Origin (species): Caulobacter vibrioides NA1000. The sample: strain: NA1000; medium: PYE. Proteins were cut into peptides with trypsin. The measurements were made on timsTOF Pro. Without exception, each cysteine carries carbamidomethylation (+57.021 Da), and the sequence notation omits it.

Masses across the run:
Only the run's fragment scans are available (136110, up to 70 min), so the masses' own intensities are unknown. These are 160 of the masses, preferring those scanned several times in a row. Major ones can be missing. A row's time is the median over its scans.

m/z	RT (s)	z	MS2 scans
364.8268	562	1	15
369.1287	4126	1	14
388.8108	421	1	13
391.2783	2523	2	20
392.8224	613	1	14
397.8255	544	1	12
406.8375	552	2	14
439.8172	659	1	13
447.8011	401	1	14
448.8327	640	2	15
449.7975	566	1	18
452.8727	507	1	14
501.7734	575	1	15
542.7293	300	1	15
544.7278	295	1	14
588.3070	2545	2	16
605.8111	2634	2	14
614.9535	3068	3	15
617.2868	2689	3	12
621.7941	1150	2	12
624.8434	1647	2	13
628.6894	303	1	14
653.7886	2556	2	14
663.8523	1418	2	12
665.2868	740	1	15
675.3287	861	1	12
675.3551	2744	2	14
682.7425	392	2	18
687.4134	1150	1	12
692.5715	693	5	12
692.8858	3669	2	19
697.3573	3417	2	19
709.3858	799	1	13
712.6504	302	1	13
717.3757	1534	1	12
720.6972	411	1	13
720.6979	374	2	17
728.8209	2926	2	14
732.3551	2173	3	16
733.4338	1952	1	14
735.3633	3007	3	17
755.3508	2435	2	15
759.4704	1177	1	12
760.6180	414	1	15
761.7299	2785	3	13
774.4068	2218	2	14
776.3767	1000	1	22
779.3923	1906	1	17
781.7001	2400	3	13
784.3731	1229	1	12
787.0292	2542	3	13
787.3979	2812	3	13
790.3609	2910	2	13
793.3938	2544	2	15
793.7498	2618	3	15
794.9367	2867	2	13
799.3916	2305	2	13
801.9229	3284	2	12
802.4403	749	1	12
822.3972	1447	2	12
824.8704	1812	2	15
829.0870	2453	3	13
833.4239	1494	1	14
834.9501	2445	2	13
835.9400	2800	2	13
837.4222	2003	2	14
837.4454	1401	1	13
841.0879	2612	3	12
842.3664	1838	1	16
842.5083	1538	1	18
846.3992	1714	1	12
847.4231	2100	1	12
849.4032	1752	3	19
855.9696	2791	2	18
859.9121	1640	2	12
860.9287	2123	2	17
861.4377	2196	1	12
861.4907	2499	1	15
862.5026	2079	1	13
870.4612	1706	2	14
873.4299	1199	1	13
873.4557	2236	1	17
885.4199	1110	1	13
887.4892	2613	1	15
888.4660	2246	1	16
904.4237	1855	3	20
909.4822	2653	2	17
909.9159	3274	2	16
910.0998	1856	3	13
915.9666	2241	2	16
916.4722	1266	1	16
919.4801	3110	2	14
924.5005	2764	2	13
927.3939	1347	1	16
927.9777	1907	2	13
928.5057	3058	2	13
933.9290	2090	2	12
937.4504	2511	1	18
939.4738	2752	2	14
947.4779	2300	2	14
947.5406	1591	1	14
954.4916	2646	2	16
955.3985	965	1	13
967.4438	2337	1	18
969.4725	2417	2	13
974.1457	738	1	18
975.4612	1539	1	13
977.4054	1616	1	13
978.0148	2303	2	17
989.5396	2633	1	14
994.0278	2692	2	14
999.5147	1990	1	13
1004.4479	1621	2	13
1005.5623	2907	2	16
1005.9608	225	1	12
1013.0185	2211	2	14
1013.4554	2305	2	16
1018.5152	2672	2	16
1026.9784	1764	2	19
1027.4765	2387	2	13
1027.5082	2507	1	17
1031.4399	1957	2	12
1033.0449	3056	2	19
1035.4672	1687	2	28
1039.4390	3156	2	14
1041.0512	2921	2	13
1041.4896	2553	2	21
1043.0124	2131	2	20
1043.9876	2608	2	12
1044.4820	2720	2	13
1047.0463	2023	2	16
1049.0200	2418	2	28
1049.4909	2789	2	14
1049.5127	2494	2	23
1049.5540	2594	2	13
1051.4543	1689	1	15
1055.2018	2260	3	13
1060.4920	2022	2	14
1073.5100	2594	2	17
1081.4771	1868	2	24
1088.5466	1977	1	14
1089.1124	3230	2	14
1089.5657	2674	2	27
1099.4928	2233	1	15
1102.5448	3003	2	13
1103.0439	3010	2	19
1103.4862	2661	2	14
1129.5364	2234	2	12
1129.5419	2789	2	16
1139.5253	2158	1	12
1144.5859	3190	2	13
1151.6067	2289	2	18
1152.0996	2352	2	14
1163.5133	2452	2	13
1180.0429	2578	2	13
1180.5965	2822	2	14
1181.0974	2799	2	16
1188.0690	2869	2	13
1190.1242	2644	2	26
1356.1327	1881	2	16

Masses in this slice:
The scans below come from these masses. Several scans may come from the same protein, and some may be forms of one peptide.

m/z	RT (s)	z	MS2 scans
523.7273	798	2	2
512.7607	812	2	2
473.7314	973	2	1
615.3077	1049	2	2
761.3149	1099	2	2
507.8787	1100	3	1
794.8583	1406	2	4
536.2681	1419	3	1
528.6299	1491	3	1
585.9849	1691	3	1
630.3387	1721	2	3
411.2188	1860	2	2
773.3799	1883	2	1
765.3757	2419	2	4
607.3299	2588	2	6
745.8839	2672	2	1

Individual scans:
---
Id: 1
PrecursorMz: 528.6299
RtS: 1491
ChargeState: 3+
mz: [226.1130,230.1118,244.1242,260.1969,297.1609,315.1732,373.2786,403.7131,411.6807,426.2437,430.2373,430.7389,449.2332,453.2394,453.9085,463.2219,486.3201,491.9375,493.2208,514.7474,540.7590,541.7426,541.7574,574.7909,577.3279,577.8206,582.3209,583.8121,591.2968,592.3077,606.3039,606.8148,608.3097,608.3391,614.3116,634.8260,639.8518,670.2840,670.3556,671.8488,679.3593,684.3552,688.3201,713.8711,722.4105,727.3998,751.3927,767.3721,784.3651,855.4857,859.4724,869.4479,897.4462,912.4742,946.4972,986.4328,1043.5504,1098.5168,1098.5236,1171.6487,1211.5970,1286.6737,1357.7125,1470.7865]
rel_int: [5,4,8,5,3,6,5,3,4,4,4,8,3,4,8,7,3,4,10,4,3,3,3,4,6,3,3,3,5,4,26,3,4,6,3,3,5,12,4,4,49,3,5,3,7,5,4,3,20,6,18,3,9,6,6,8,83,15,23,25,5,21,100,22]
Peptide matches:
#1 LIADKPSHGYELIK 0.99
Peak annotations: y2 at 260.1969, y3 at 373.2786, y7^2 at 430.2373, y12^3 at 453.2394, GYEL internal at 463.2219, y10-H2O^2 at 577.3279, y10-NH3^2 at 577.8206, b11^2 at 606.3039, y12-H2O^2 at 670.3556, y12^2 at 679.3593, y6 at 722.4105, y7 at 859.4724, y8 at 946.4972, y9 at 1043.5504, y10 at 1171.6487, b11 at 1211.5970, y11 at 1286.6737, y12 at 1357.7125, y13 at 1470.7865

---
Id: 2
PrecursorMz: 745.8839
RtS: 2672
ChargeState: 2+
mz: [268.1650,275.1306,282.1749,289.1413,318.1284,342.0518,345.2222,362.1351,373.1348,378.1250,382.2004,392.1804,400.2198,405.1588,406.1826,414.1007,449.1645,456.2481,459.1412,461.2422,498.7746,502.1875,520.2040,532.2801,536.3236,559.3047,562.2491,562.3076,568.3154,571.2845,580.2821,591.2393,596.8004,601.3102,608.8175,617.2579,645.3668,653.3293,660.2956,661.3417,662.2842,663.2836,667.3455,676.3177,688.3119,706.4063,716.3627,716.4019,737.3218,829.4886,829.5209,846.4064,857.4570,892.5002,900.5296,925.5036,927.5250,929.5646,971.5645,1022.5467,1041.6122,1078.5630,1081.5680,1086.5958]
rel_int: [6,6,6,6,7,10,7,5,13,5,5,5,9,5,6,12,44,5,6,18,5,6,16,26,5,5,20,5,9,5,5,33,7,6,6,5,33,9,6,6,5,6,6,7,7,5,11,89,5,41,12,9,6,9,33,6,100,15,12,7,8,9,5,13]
Peptide matches:
#1 AADFDAALALANATR 0.99
Peak annotations: ADFD internal at 449.1645, y4 at 461.2422, b5-H2O at 502.1875, b5 at 520.2040, y5 at 532.2801, b6 at 591.2393, y12-NH3^2 at 608.8175, y6 at 645.3668, b7 at 662.2842, y7 at 716.4019, y8 at 829.4886, b9 at 846.4064, y9 at 900.5296, y10 at 971.5645, y11 at 1086.5958

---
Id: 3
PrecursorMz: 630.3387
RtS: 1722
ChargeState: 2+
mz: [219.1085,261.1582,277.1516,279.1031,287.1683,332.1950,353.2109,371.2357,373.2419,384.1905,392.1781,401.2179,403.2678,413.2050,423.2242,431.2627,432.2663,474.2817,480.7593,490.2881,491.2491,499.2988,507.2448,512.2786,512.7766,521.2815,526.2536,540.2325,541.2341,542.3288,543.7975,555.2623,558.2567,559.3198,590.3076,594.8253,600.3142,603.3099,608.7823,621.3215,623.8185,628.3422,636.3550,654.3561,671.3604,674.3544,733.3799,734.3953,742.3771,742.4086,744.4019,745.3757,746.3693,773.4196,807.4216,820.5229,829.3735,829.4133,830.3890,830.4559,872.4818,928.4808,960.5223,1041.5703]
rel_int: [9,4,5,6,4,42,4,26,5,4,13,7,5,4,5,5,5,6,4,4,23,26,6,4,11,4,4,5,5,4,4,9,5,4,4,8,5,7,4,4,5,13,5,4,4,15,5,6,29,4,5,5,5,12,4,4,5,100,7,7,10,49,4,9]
Peptide matches:
#1 AFLVSNEQPVR 0.99
Peak annotations: b2 at 219.1085, FL internal at 261.1582, b3 at 332.1950, y3 at 371.2357, a4 at 403.2678, b4 at 431.2627, y4 at 499.2988, y9-H2O^2 at 512.2786, y9-NH3^2 at 512.7766, y9^2 at 521.2815, y10^2 at 594.8253, y5 at 628.3422, y6 at 742.3771, y7 at 829.4133, y8 at 928.4808, y9 at 1041.5703

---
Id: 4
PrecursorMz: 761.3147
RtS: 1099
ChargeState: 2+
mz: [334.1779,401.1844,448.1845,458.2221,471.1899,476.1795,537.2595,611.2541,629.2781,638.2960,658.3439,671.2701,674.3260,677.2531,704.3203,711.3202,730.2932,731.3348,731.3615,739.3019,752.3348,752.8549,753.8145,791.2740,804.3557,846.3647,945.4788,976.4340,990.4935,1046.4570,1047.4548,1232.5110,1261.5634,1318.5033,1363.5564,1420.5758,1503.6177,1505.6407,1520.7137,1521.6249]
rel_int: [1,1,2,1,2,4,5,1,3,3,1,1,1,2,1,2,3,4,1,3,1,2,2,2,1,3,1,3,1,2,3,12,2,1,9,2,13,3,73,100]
Peptide matches:
#1 TGMGEAEDGHGFEGK 0.99
Peak annotations: a5 at 448.1845, b5 at 476.1795, y5 at 537.2595, y6 at 674.3260, y7 at 731.3348, b8 at 791.2740, y8 at 846.3647, y10 at 1046.4570, y12 at 1232.5110, b13 at 1318.5033, y13 at 1363.5564, y14 at 1420.5758, parent at 1521.6249

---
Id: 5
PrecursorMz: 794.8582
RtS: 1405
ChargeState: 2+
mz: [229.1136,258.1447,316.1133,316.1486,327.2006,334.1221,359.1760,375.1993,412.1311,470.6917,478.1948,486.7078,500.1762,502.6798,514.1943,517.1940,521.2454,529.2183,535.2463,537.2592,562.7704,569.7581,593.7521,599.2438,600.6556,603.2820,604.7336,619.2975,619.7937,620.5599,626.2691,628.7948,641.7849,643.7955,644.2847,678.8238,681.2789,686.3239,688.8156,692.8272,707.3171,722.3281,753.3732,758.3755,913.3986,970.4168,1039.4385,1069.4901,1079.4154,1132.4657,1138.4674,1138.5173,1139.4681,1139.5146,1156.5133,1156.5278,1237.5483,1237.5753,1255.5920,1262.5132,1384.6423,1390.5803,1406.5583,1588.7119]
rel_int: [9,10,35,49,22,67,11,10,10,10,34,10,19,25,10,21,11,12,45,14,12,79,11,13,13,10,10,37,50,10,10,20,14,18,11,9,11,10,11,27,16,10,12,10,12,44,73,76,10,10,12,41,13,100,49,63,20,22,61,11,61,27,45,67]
Peptide matches:
#1 VVQMAHSCGVSVEGE 0.99
Peak annotations: y3-H2O at 316.1133, SVE internal at 316.1486, b3 at 327.2006, y3 at 334.1221, VQM internal at 359.1760, b10^2 at 535.2463, b11-H2O^2 at 569.7581, y6 at 619.2975, b12-NH3^2 at 619.7937, b13^2 at 692.8272, b7 at 753.3732, b8 at 913.3986, b9 at 970.4168, b10 at 1069.4901, b11-H2O at 1138.5173, b11-NH3 at 1139.5146, b11 at 1156.5278, b12-H2O at 1237.5753, b12 at 1255.5920, y12 at 1262.5132, b13 at 1384.6423, y13 at 1390.5803, parent at 1588.7119

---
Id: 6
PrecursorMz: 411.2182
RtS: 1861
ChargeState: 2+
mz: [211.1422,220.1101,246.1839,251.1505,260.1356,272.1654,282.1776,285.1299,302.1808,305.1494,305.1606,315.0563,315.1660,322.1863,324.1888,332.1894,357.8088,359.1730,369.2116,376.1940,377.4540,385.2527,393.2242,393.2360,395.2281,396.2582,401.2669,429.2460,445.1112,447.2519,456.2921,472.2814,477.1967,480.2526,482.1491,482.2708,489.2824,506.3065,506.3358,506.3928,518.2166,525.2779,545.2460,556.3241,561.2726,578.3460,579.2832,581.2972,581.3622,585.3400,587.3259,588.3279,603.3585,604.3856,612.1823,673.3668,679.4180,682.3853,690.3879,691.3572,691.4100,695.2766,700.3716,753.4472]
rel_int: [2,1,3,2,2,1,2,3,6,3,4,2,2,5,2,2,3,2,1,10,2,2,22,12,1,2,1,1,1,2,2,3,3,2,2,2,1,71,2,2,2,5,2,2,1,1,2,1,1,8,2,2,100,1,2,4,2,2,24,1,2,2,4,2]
Peptide matches:
#1 MSPLAFR 0.99
Peak annotations: PL internal at 211.1422, PLA internal at 282.1776, y5^2 at 302.1808, y2-NH3 at 305.1606, y2 at 322.1863, SPLA internal at 369.2116, y3-NH3 at 376.1940, y3 at 393.2242, PLAF internal at 429.2460, y4-NH3 at 489.2824, y4 at 506.3065, y5 at 603.3585, y6-NH3 at 673.3668, y6 at 690.3879

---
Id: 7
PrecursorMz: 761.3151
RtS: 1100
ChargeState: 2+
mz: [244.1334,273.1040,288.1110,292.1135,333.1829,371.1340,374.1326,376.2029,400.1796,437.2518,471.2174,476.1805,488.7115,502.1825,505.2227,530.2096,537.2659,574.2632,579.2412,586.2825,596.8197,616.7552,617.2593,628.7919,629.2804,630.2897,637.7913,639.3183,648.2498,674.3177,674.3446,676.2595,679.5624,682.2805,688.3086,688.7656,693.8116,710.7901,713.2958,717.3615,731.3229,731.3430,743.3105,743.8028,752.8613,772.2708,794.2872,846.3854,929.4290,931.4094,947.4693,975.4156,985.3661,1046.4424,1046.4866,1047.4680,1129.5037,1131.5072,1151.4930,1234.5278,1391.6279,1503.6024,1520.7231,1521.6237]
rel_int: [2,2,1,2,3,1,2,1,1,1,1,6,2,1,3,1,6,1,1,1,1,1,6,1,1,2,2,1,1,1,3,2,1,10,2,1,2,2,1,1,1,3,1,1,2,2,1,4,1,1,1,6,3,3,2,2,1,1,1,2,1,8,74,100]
Same precursor as scan 4 and at about the same time. Shared peaks include scan 4's b5, y5, y6, y7 and y10.
Peptide matches:
#1 TGMGEAEDGHGFEGK 0.99
Peak annotations: y3 at 333.1829, b5 at 476.1805, y5 at 537.2659, y11-H2O^2 at 579.2412, y12^2 at 616.7552, y6 at 674.3177, b7 at 676.2595, y13^2 at 682.2805, y14^2 at 710.7901, y7 at 731.3430, y8 at 846.3854, y9 at 975.4156, b10 at 985.3661, y10 at 1046.4424, parent at 1521.6237

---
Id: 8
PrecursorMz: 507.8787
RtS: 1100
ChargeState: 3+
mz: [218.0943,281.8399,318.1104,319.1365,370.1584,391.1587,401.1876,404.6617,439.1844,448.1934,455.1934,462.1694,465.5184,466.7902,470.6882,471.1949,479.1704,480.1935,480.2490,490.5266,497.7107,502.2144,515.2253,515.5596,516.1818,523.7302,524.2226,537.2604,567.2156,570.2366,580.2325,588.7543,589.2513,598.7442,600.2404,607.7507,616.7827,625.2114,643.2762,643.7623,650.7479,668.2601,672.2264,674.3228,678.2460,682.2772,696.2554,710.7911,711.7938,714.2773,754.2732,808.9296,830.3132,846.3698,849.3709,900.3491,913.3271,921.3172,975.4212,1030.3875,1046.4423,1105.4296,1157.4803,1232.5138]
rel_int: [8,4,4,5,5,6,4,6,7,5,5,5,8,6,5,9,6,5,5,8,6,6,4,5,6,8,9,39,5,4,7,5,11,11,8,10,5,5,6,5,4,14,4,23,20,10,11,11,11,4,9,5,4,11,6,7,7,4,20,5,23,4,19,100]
The same neutral mass as scan 4, in a different charge state and at about the same time. Shared peaks include scan 4's y5, y6, y8, y10 and y12.
Peptide matches:
#1 TGMGEAEDGHGFEGK 0.99
Peak annotations: MGE internal at 318.1104, GFEG internal at 391.1587, HGFE internal at 471.1949, y4 at 480.2490, parent-NH3^3 at 502.2144, y10-NH3^2 at 515.2253, y10^2 at 523.7302, y5 at 537.2604, y12-H2O^2 at 607.7507, b13-H2O^2 at 650.7479, y6 at 674.3228, y13^2 at 682.2772, y14^2 at 710.7911, b9-H2O at 830.3132, y8 at 846.3698, y9 at 975.4212, y10 at 1046.4423, y11-H2O at 1157.4803, y12 at 1232.5138

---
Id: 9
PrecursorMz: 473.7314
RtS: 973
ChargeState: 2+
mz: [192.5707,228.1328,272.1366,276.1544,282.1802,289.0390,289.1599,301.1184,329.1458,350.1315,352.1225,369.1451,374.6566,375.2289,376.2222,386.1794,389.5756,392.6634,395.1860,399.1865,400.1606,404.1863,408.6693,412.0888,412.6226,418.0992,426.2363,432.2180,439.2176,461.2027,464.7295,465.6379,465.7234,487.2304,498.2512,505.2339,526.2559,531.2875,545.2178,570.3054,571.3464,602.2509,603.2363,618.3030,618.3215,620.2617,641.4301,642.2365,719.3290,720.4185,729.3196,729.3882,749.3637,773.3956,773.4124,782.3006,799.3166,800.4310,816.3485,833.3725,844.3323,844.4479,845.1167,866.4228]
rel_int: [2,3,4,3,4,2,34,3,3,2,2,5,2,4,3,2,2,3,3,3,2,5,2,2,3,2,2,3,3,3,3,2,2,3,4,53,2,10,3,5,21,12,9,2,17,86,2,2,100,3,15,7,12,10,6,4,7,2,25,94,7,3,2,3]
Peptide matches:
#1 INVDTDNR 0.99
Peak annotations: b2 at 228.1328, y2-NH3 at 272.1366, y2 at 289.1599, NVD internal at 329.1458, y3-H2O at 386.1794, y3 at 404.1863, parent-H2O^2 at 464.7295, y4 at 505.2339, y5-H2O at 602.2509, y5-NH3 at 603.2363, y5 at 620.2617, y6 at 719.3290, y7-NH3 at 816.3485, y7 at 833.3725

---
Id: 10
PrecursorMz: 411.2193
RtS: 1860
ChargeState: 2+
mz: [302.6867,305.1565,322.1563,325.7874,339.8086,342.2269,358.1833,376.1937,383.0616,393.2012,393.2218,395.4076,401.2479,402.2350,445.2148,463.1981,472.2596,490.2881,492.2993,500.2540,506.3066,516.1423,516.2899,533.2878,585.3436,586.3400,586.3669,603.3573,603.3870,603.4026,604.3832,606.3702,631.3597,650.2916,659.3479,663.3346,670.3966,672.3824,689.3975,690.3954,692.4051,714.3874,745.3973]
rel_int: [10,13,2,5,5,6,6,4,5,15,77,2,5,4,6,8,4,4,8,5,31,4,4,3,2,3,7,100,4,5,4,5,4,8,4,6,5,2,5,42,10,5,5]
Same precursor as scan 6 and at about the same time. Shared peaks include that scan's y3, y4, y5 and y6.
Peptide matches:
#1 MSPLAFR 0.99
Peak annotations: y2-NH3 at 305.1565, y3-NH3 at 376.1937, y3 at 393.2218, a5 at 472.2596, b5 at 500.2540, y4 at 506.3066, y5-NH3 at 586.3400, y5 at 603.3573, y6-H2O at 672.3824, y6 at 690.3954

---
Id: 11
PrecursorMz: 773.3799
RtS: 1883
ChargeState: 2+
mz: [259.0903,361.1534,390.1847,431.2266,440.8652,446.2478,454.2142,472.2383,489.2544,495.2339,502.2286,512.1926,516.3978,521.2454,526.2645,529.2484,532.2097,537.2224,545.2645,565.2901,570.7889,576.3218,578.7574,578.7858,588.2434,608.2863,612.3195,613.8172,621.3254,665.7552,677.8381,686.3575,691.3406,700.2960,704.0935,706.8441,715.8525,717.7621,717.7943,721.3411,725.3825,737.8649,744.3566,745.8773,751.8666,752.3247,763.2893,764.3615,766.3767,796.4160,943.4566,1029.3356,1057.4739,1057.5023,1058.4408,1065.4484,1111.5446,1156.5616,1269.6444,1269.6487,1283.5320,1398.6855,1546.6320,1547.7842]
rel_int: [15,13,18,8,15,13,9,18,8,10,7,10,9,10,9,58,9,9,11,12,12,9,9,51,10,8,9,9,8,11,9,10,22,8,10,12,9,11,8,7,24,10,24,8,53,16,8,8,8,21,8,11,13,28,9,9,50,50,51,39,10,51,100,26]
Peptide matches:
#1 KPDGDVLAM(ox)NVIEE 0.99
Peak annotations: y2-H2O at 259.0903, M(ox)NV internal at 361.1534, y3 at 390.1847, b9^2 at 472.2383, y4 at 489.2544, b10^2 at 529.2484, b11^2 at 578.7858, b13-NH3^2 at 691.3406, b7 at 725.3825, parent-H2O^2 at 764.3615, b8 at 796.4160, b9 at 943.4566, b10 at 1057.5023, b11 at 1156.5616, b12 at 1269.6487, b13 at 1398.6855

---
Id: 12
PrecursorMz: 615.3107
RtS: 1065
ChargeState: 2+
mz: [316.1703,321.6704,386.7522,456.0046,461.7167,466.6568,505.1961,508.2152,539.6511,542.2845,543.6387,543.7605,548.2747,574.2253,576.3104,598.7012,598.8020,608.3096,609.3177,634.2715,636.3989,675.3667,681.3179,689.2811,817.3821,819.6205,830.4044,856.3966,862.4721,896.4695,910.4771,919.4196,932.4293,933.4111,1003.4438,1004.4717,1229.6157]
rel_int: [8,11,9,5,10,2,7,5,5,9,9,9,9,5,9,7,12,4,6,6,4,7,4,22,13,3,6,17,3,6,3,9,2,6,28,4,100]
Against scan 1, the neutral mass is about 354.26 Da lighter. Moved by the same mass: that scan's y9 to 689.2811 (y6 here), y10 to 817.3821 (y7 here), y11 to 932.4293 (y8 here), y12 to 1003.4438 (y9 here).
Peptide matches:
#1 LIADKPSHGYE 0.99
Peak annotations: y4 at 505.1961, y5-H2O at 574.2253, y6 at 689.2811, y7 at 817.3821, b8 at 862.4721, y8 at 932.4293, y9 at 1003.4438, parent at 1229.6157

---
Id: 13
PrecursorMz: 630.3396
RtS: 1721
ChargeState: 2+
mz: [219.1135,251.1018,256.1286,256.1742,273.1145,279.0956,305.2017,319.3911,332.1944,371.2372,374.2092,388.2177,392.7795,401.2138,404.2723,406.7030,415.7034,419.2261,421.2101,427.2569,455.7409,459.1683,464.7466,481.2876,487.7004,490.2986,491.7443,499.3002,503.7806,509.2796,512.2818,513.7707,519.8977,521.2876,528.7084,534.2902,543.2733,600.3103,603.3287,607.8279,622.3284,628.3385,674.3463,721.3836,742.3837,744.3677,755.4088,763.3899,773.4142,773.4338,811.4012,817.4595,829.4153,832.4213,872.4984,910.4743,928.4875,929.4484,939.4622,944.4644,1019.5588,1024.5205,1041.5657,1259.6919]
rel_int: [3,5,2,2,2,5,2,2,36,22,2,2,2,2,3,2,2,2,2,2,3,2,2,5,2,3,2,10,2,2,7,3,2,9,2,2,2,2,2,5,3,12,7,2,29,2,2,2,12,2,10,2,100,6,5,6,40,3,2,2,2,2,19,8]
Same precursor as scan 3 and at about the same time. Shared peaks include scan 3's y3, y4, y5, y6, y7, y8, y9 and y9^2.
Peptide matches:
#1 AFLVSNEQPVR 0.99
Peak annotations: b2 at 219.1135, y2-H2O at 256.1742, b3 at 332.1944, y3 at 371.2372, y7-NH3^2 at 406.7030, y8-H2O^2 at 455.7409, y8^2 at 464.7466, y4-H2O at 481.2876, y4 at 499.3002, y9-H2O^2 at 512.2818, y9^2 at 521.2876, y5 at 628.3385, y6 at 742.3837, b7-NH3 at 744.3677, y7-H2O at 811.4012, y7 at 829.4153, y8-H2O at 910.4743, y8 at 928.4875, y9 at 1041.5657

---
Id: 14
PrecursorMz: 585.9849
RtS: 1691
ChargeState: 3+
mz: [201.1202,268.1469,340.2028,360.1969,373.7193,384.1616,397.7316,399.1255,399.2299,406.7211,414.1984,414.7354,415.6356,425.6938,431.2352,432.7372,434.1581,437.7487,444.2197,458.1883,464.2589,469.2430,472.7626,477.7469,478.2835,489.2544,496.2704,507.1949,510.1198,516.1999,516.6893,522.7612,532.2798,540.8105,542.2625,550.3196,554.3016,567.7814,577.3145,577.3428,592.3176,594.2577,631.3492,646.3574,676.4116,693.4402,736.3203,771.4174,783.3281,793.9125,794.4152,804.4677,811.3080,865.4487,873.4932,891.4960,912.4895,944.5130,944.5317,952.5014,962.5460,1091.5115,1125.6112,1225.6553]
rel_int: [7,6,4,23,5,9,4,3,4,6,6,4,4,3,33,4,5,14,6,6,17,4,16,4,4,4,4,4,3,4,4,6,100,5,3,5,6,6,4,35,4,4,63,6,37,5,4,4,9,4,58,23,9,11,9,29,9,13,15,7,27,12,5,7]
Peptide matches:
#1 AAAHLIVQSAYVTAGQR 0.99
Peak annotations: y3 at 360.1969, y4 at 431.2352, b5 at 464.2589, b10-H2O^2 at 472.7626, y5 at 532.2798, b11-H2O^2 at 554.3016, b6 at 577.3428, y6 at 631.3492, b7 at 676.4116, y7 at 794.4152, b8 at 804.4677, y8 at 865.4487, b9-H2O at 873.4932, b9 at 891.4960, b10-H2O at 944.5317, b10 at 962.5460, b11 at 1125.6112

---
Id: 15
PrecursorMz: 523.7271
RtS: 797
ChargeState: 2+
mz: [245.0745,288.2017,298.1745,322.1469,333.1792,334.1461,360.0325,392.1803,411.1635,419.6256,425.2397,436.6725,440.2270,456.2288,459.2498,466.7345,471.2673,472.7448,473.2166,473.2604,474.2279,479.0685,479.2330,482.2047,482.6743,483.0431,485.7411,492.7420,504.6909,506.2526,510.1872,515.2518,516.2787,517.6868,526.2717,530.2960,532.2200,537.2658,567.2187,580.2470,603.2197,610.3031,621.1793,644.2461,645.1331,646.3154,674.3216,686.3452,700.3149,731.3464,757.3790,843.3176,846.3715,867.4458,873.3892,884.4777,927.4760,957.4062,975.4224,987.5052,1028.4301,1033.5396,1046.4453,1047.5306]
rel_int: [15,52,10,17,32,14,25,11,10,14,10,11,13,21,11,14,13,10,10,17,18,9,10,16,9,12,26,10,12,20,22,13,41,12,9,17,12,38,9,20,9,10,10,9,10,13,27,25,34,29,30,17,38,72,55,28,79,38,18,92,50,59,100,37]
Compared with scan 8, the neutral mass is about 475.17 Da lighter. Shared peaks include scan 8's y5, y6, y8 and y9.
Peptide matches:
#1 AEDGHGFEGK 0.99
Peak annotations: y3 at 333.1792, b5 at 510.1872, y5 at 537.2658, b6 at 567.2187, y6 at 674.3216, y7 at 731.3464, b8 at 843.3176, y8 at 846.3715, y9-H2O at 957.4062, y9 at 975.4224, parent at 1046.4453

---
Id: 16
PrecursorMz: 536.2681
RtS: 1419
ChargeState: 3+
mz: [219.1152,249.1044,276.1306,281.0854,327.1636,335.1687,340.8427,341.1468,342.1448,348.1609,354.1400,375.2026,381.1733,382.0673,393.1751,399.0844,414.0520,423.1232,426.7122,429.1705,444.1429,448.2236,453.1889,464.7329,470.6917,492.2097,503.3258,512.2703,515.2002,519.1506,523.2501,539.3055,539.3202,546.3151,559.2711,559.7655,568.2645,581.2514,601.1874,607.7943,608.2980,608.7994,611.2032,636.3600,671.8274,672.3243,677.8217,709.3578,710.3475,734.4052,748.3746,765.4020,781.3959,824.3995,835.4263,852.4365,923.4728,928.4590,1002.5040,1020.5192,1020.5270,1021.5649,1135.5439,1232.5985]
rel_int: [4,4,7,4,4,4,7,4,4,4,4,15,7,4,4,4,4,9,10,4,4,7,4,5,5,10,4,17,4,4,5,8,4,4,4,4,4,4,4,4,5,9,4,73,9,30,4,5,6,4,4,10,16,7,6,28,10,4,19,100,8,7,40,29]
Peptide matches:
#1 VFQPDPASEPNIHR 0.99
Peak annotations: QPD internal at 341.1468, b3 at 375.2026, y7^2 at 426.7122, y4 at 539.3055, y10-H2O^2 at 559.2711, y10-NH3^2 at 559.7655, y11-H2O^2 at 607.7943, y11-NH3^2 at 608.2980, y5 at 636.3600, y12-H2O^2 at 671.8274, y12-NH3^2 at 672.3243, y6-NH3 at 748.3746, y6 at 765.4020, b8-H2O at 824.3995, y7 at 852.4365, y8 at 923.4728, y9-H2O at 1002.5040, y9 at 1020.5192, y10 at 1135.5439, y11 at 1232.5985

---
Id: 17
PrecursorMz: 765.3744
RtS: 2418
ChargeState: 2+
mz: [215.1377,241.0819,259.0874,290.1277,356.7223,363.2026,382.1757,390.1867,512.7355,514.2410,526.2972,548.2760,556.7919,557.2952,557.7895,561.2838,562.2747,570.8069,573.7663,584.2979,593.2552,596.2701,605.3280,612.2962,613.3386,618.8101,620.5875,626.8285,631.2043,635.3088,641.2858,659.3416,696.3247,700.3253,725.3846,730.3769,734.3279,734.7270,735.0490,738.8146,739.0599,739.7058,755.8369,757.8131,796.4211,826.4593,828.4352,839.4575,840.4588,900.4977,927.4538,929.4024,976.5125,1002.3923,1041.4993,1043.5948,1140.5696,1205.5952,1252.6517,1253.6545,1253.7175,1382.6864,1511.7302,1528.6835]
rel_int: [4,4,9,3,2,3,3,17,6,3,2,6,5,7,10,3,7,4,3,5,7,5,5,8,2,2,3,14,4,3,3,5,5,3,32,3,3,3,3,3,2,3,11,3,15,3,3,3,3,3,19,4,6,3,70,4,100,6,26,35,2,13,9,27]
Against scan 11, this peptide measures about 16.01 Da lighter. Recurring here: scan 11's b7, b8 and y3. Shifted by that mass: that scan's b9 to 927.4538, b10 to 1041.4993, b11 to 1140.5696, b12 to 1253.6545, b13 to 1382.6864.
Peptide matches:
#1 KPDGDVLAMNVIEE 0.99
Peak annotations: y2-H2O at 259.0874, y3 at 390.1867, b10-NH3^2 at 512.7355, b11-NH3^2 at 562.2747, a6 at 584.2979, b6 at 612.2962, b12-NH3^2 at 618.8101, b7 at 725.3846, y6 at 734.3279, b8 at 796.4211, b9 at 927.4538, b10 at 1041.4993, b11 at 1140.5696, b12 at 1253.6545, b13 at 1382.6864

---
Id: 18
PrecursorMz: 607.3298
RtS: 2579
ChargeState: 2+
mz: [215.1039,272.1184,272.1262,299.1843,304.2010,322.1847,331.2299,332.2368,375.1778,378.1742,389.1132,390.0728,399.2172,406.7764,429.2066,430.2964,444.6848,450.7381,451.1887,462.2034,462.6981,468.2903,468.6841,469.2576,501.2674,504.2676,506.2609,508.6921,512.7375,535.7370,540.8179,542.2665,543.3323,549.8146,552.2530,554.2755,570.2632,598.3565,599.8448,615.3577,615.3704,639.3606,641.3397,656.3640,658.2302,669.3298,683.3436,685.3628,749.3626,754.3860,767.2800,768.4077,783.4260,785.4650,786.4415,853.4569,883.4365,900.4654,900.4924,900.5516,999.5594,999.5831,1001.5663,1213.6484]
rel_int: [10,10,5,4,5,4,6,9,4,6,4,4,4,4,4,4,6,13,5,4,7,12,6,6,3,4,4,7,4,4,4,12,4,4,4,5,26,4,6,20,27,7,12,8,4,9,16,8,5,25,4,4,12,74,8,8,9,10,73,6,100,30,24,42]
Peptide matches:
#1 DVVDGLFHIAK 0.99
Peak annotations: b2 at 215.1039, HIA internal at 322.1847, y3 at 331.2299, y4 at 468.2903, FHIA internal at 469.2576, y10-H2O^2 at 540.8179, y10^2 at 549.8146, y5 at 615.3577, y7 at 785.4650, b8 at 883.4365, y8 at 900.4924, y9 at 999.5594, parent at 1213.6484

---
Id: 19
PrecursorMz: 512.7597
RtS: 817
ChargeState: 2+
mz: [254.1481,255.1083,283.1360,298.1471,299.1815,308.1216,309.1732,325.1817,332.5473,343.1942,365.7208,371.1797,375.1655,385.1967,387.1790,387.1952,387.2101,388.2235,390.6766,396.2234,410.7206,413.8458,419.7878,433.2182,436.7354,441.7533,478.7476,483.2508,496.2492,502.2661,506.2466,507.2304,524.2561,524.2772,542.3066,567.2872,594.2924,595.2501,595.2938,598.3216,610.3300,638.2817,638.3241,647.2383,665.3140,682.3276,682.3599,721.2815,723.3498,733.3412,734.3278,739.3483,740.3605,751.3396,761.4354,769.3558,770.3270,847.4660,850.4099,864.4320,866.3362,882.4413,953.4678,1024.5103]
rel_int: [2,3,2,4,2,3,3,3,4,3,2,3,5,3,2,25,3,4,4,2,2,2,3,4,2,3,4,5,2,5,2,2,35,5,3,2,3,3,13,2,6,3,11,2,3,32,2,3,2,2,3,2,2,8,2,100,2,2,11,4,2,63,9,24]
Peptide matches:
#1 AALSSAHPDR 0.99
Peak annotations: y5^2 at 298.1471, b4-H2O at 325.1817, b4 at 343.1942, y3 at 387.1952, y8-NH3^2 at 433.2182, b6-H2O at 483.2508, y4-H2O at 506.2466, y4-NH3 at 507.2304, y4 at 524.2561, y5 at 595.2938, a7 at 610.3300, b7 at 638.3241, y6 at 682.3276, y7-H2O at 751.3396, y7 at 769.3558, b9 at 850.4099, y8-H2O at 864.4320, y8 at 882.4413, y9 at 953.4678, parent at 1024.5103

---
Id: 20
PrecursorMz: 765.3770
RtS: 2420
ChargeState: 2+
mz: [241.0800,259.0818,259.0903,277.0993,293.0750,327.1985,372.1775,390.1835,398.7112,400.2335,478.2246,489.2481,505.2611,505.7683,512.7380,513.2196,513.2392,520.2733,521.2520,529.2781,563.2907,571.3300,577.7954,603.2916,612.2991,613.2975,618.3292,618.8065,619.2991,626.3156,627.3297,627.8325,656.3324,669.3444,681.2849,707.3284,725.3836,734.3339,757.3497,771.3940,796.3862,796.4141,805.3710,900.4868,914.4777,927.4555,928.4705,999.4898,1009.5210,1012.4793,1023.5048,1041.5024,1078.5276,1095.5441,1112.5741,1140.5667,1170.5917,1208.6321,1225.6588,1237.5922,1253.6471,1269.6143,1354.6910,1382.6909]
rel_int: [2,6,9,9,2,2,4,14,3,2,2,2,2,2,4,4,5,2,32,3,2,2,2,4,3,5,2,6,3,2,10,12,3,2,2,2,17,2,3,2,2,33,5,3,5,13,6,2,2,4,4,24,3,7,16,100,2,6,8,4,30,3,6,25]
The same precursor as scan 17 and at about the same time. Shared peaks include scan 17's b8, b9, b10, b11, b12, b13, y3 and y6.
Peptide matches:
#1 KPDGDVLAMNVIEE 0.99
Peak annotations: y2-H2O at 259.0903, y2 at 277.0993, NVI internal at 327.1985, y3-H2O at 372.1775, y3 at 390.1835, b8^2 at 398.7112, y4 at 489.2481, b10-NH3^2 at 512.7380, b5 at 513.2196, b10^2 at 521.2520, y5 at 603.2916, b6 at 612.2991, b12-H2O^2 at 618.3292, b12-NH3^2 at 618.8065, b12^2 at 627.3297, b12^2 isotope at 627.8325, b7 at 725.3836, y6 at 734.3339, b8 at 796.4141, y7 at 805.3710, b9 at 927.4555, b10 at 1041.5024, a11 at 1112.5741, b11 at 1140.5667, a12 at 1225.6588, b12 at 1253.6471, a13 at 1354.6910, b13 at 1382.6909

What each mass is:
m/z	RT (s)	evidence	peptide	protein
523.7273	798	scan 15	AEDGHGFEGK	Fructose-1,6-bisphosphate aldolase (A0A0H3CBD8)
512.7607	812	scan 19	AALSSAHPDR	DnaJ-like protein djlA (A0A0H3C8I2)
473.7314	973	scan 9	INVDTDNR	Fructose-1,6-bisphosphate aldolase (A0A0H3CBD8)
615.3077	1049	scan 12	LIADKPSHGYE	PadR-family transcriptional regulator (A0A0H3CG28)
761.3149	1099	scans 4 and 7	TGMGEAEDGHGFEGK	Fructose-1,6-bisphosphate aldolase (A0A0H3CBD8)
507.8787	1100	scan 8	TGMGEAEDGHGFEGK	Fructose-1,6-bisphosphate aldolase (A0A0H3CBD8)
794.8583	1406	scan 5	VVQMAHSCGVSVEGE	Fructose-1,6-bisphosphate aldolase (A0A0H3CBD8)
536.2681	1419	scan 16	VFQPDPASEPNIHR	DnaJ-like protein djlA (A0A0H3C8I2)
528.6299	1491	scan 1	LIADKPSHGYELIK	PadR-family transcriptional regulator (A0A0H3CG28)
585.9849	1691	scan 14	AAAHLIVQSAYVTAGQR	astD1
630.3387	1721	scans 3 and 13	AFLVSNEQPVR	PadR-family transcriptional regulator (A0A0H3CG28)
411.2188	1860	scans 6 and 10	MSPLAFR	DnaJ-like protein djlA (A0A0H3C8I2)
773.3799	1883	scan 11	KPDGDVLAM(ox)NVIEE	Fructose-1,6-bisphosphate aldolase (A0A0H3CBD8)
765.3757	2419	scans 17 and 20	KPDGDVLAMNVIEE	Fructose-1,6-bisphosphate aldolase (A0A0H3CBD8)
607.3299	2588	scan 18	DVVDGLFHIAK	DnaJ-like protein djlA (A0A0H3C8I2)
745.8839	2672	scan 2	AADFDAALALANATR	astD1

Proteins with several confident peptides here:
- Scans 1, 3, 12 and 13: 3 peptides of PadR-family transcriptional regulator (CCNA_03805, A0A0H3CG28). These scans cover residues 57-70 and 120-130 of its 192 residues.
- Scans 2 and 14: 2 peptides of N-succinylglutamate 5-semialdehyde dehydrogenase 1 (astD1, Q9AAL5). These scans cover residues 249-265 and 374-388 of its 472 residues.
- Scans 4, 5, 7, 8, 9, 11, 15, 17 and 20: 5 peptides of Fructose-1,6-bisphosphate aldolase (CCNA_03360, A0A0H3CBD8). These scans cover residues 128-142, 151-165, 206-219 and 274-281 of its 363 residues.
- Scans 6, 10, 16, 18 and 19: 4 peptides of DnaJ-like protein djlA (CCNA_02218, A0A0H3C8I2). These scans cover residues 63-76, 108-118, 140-146 and 181-190 of its 231 residues.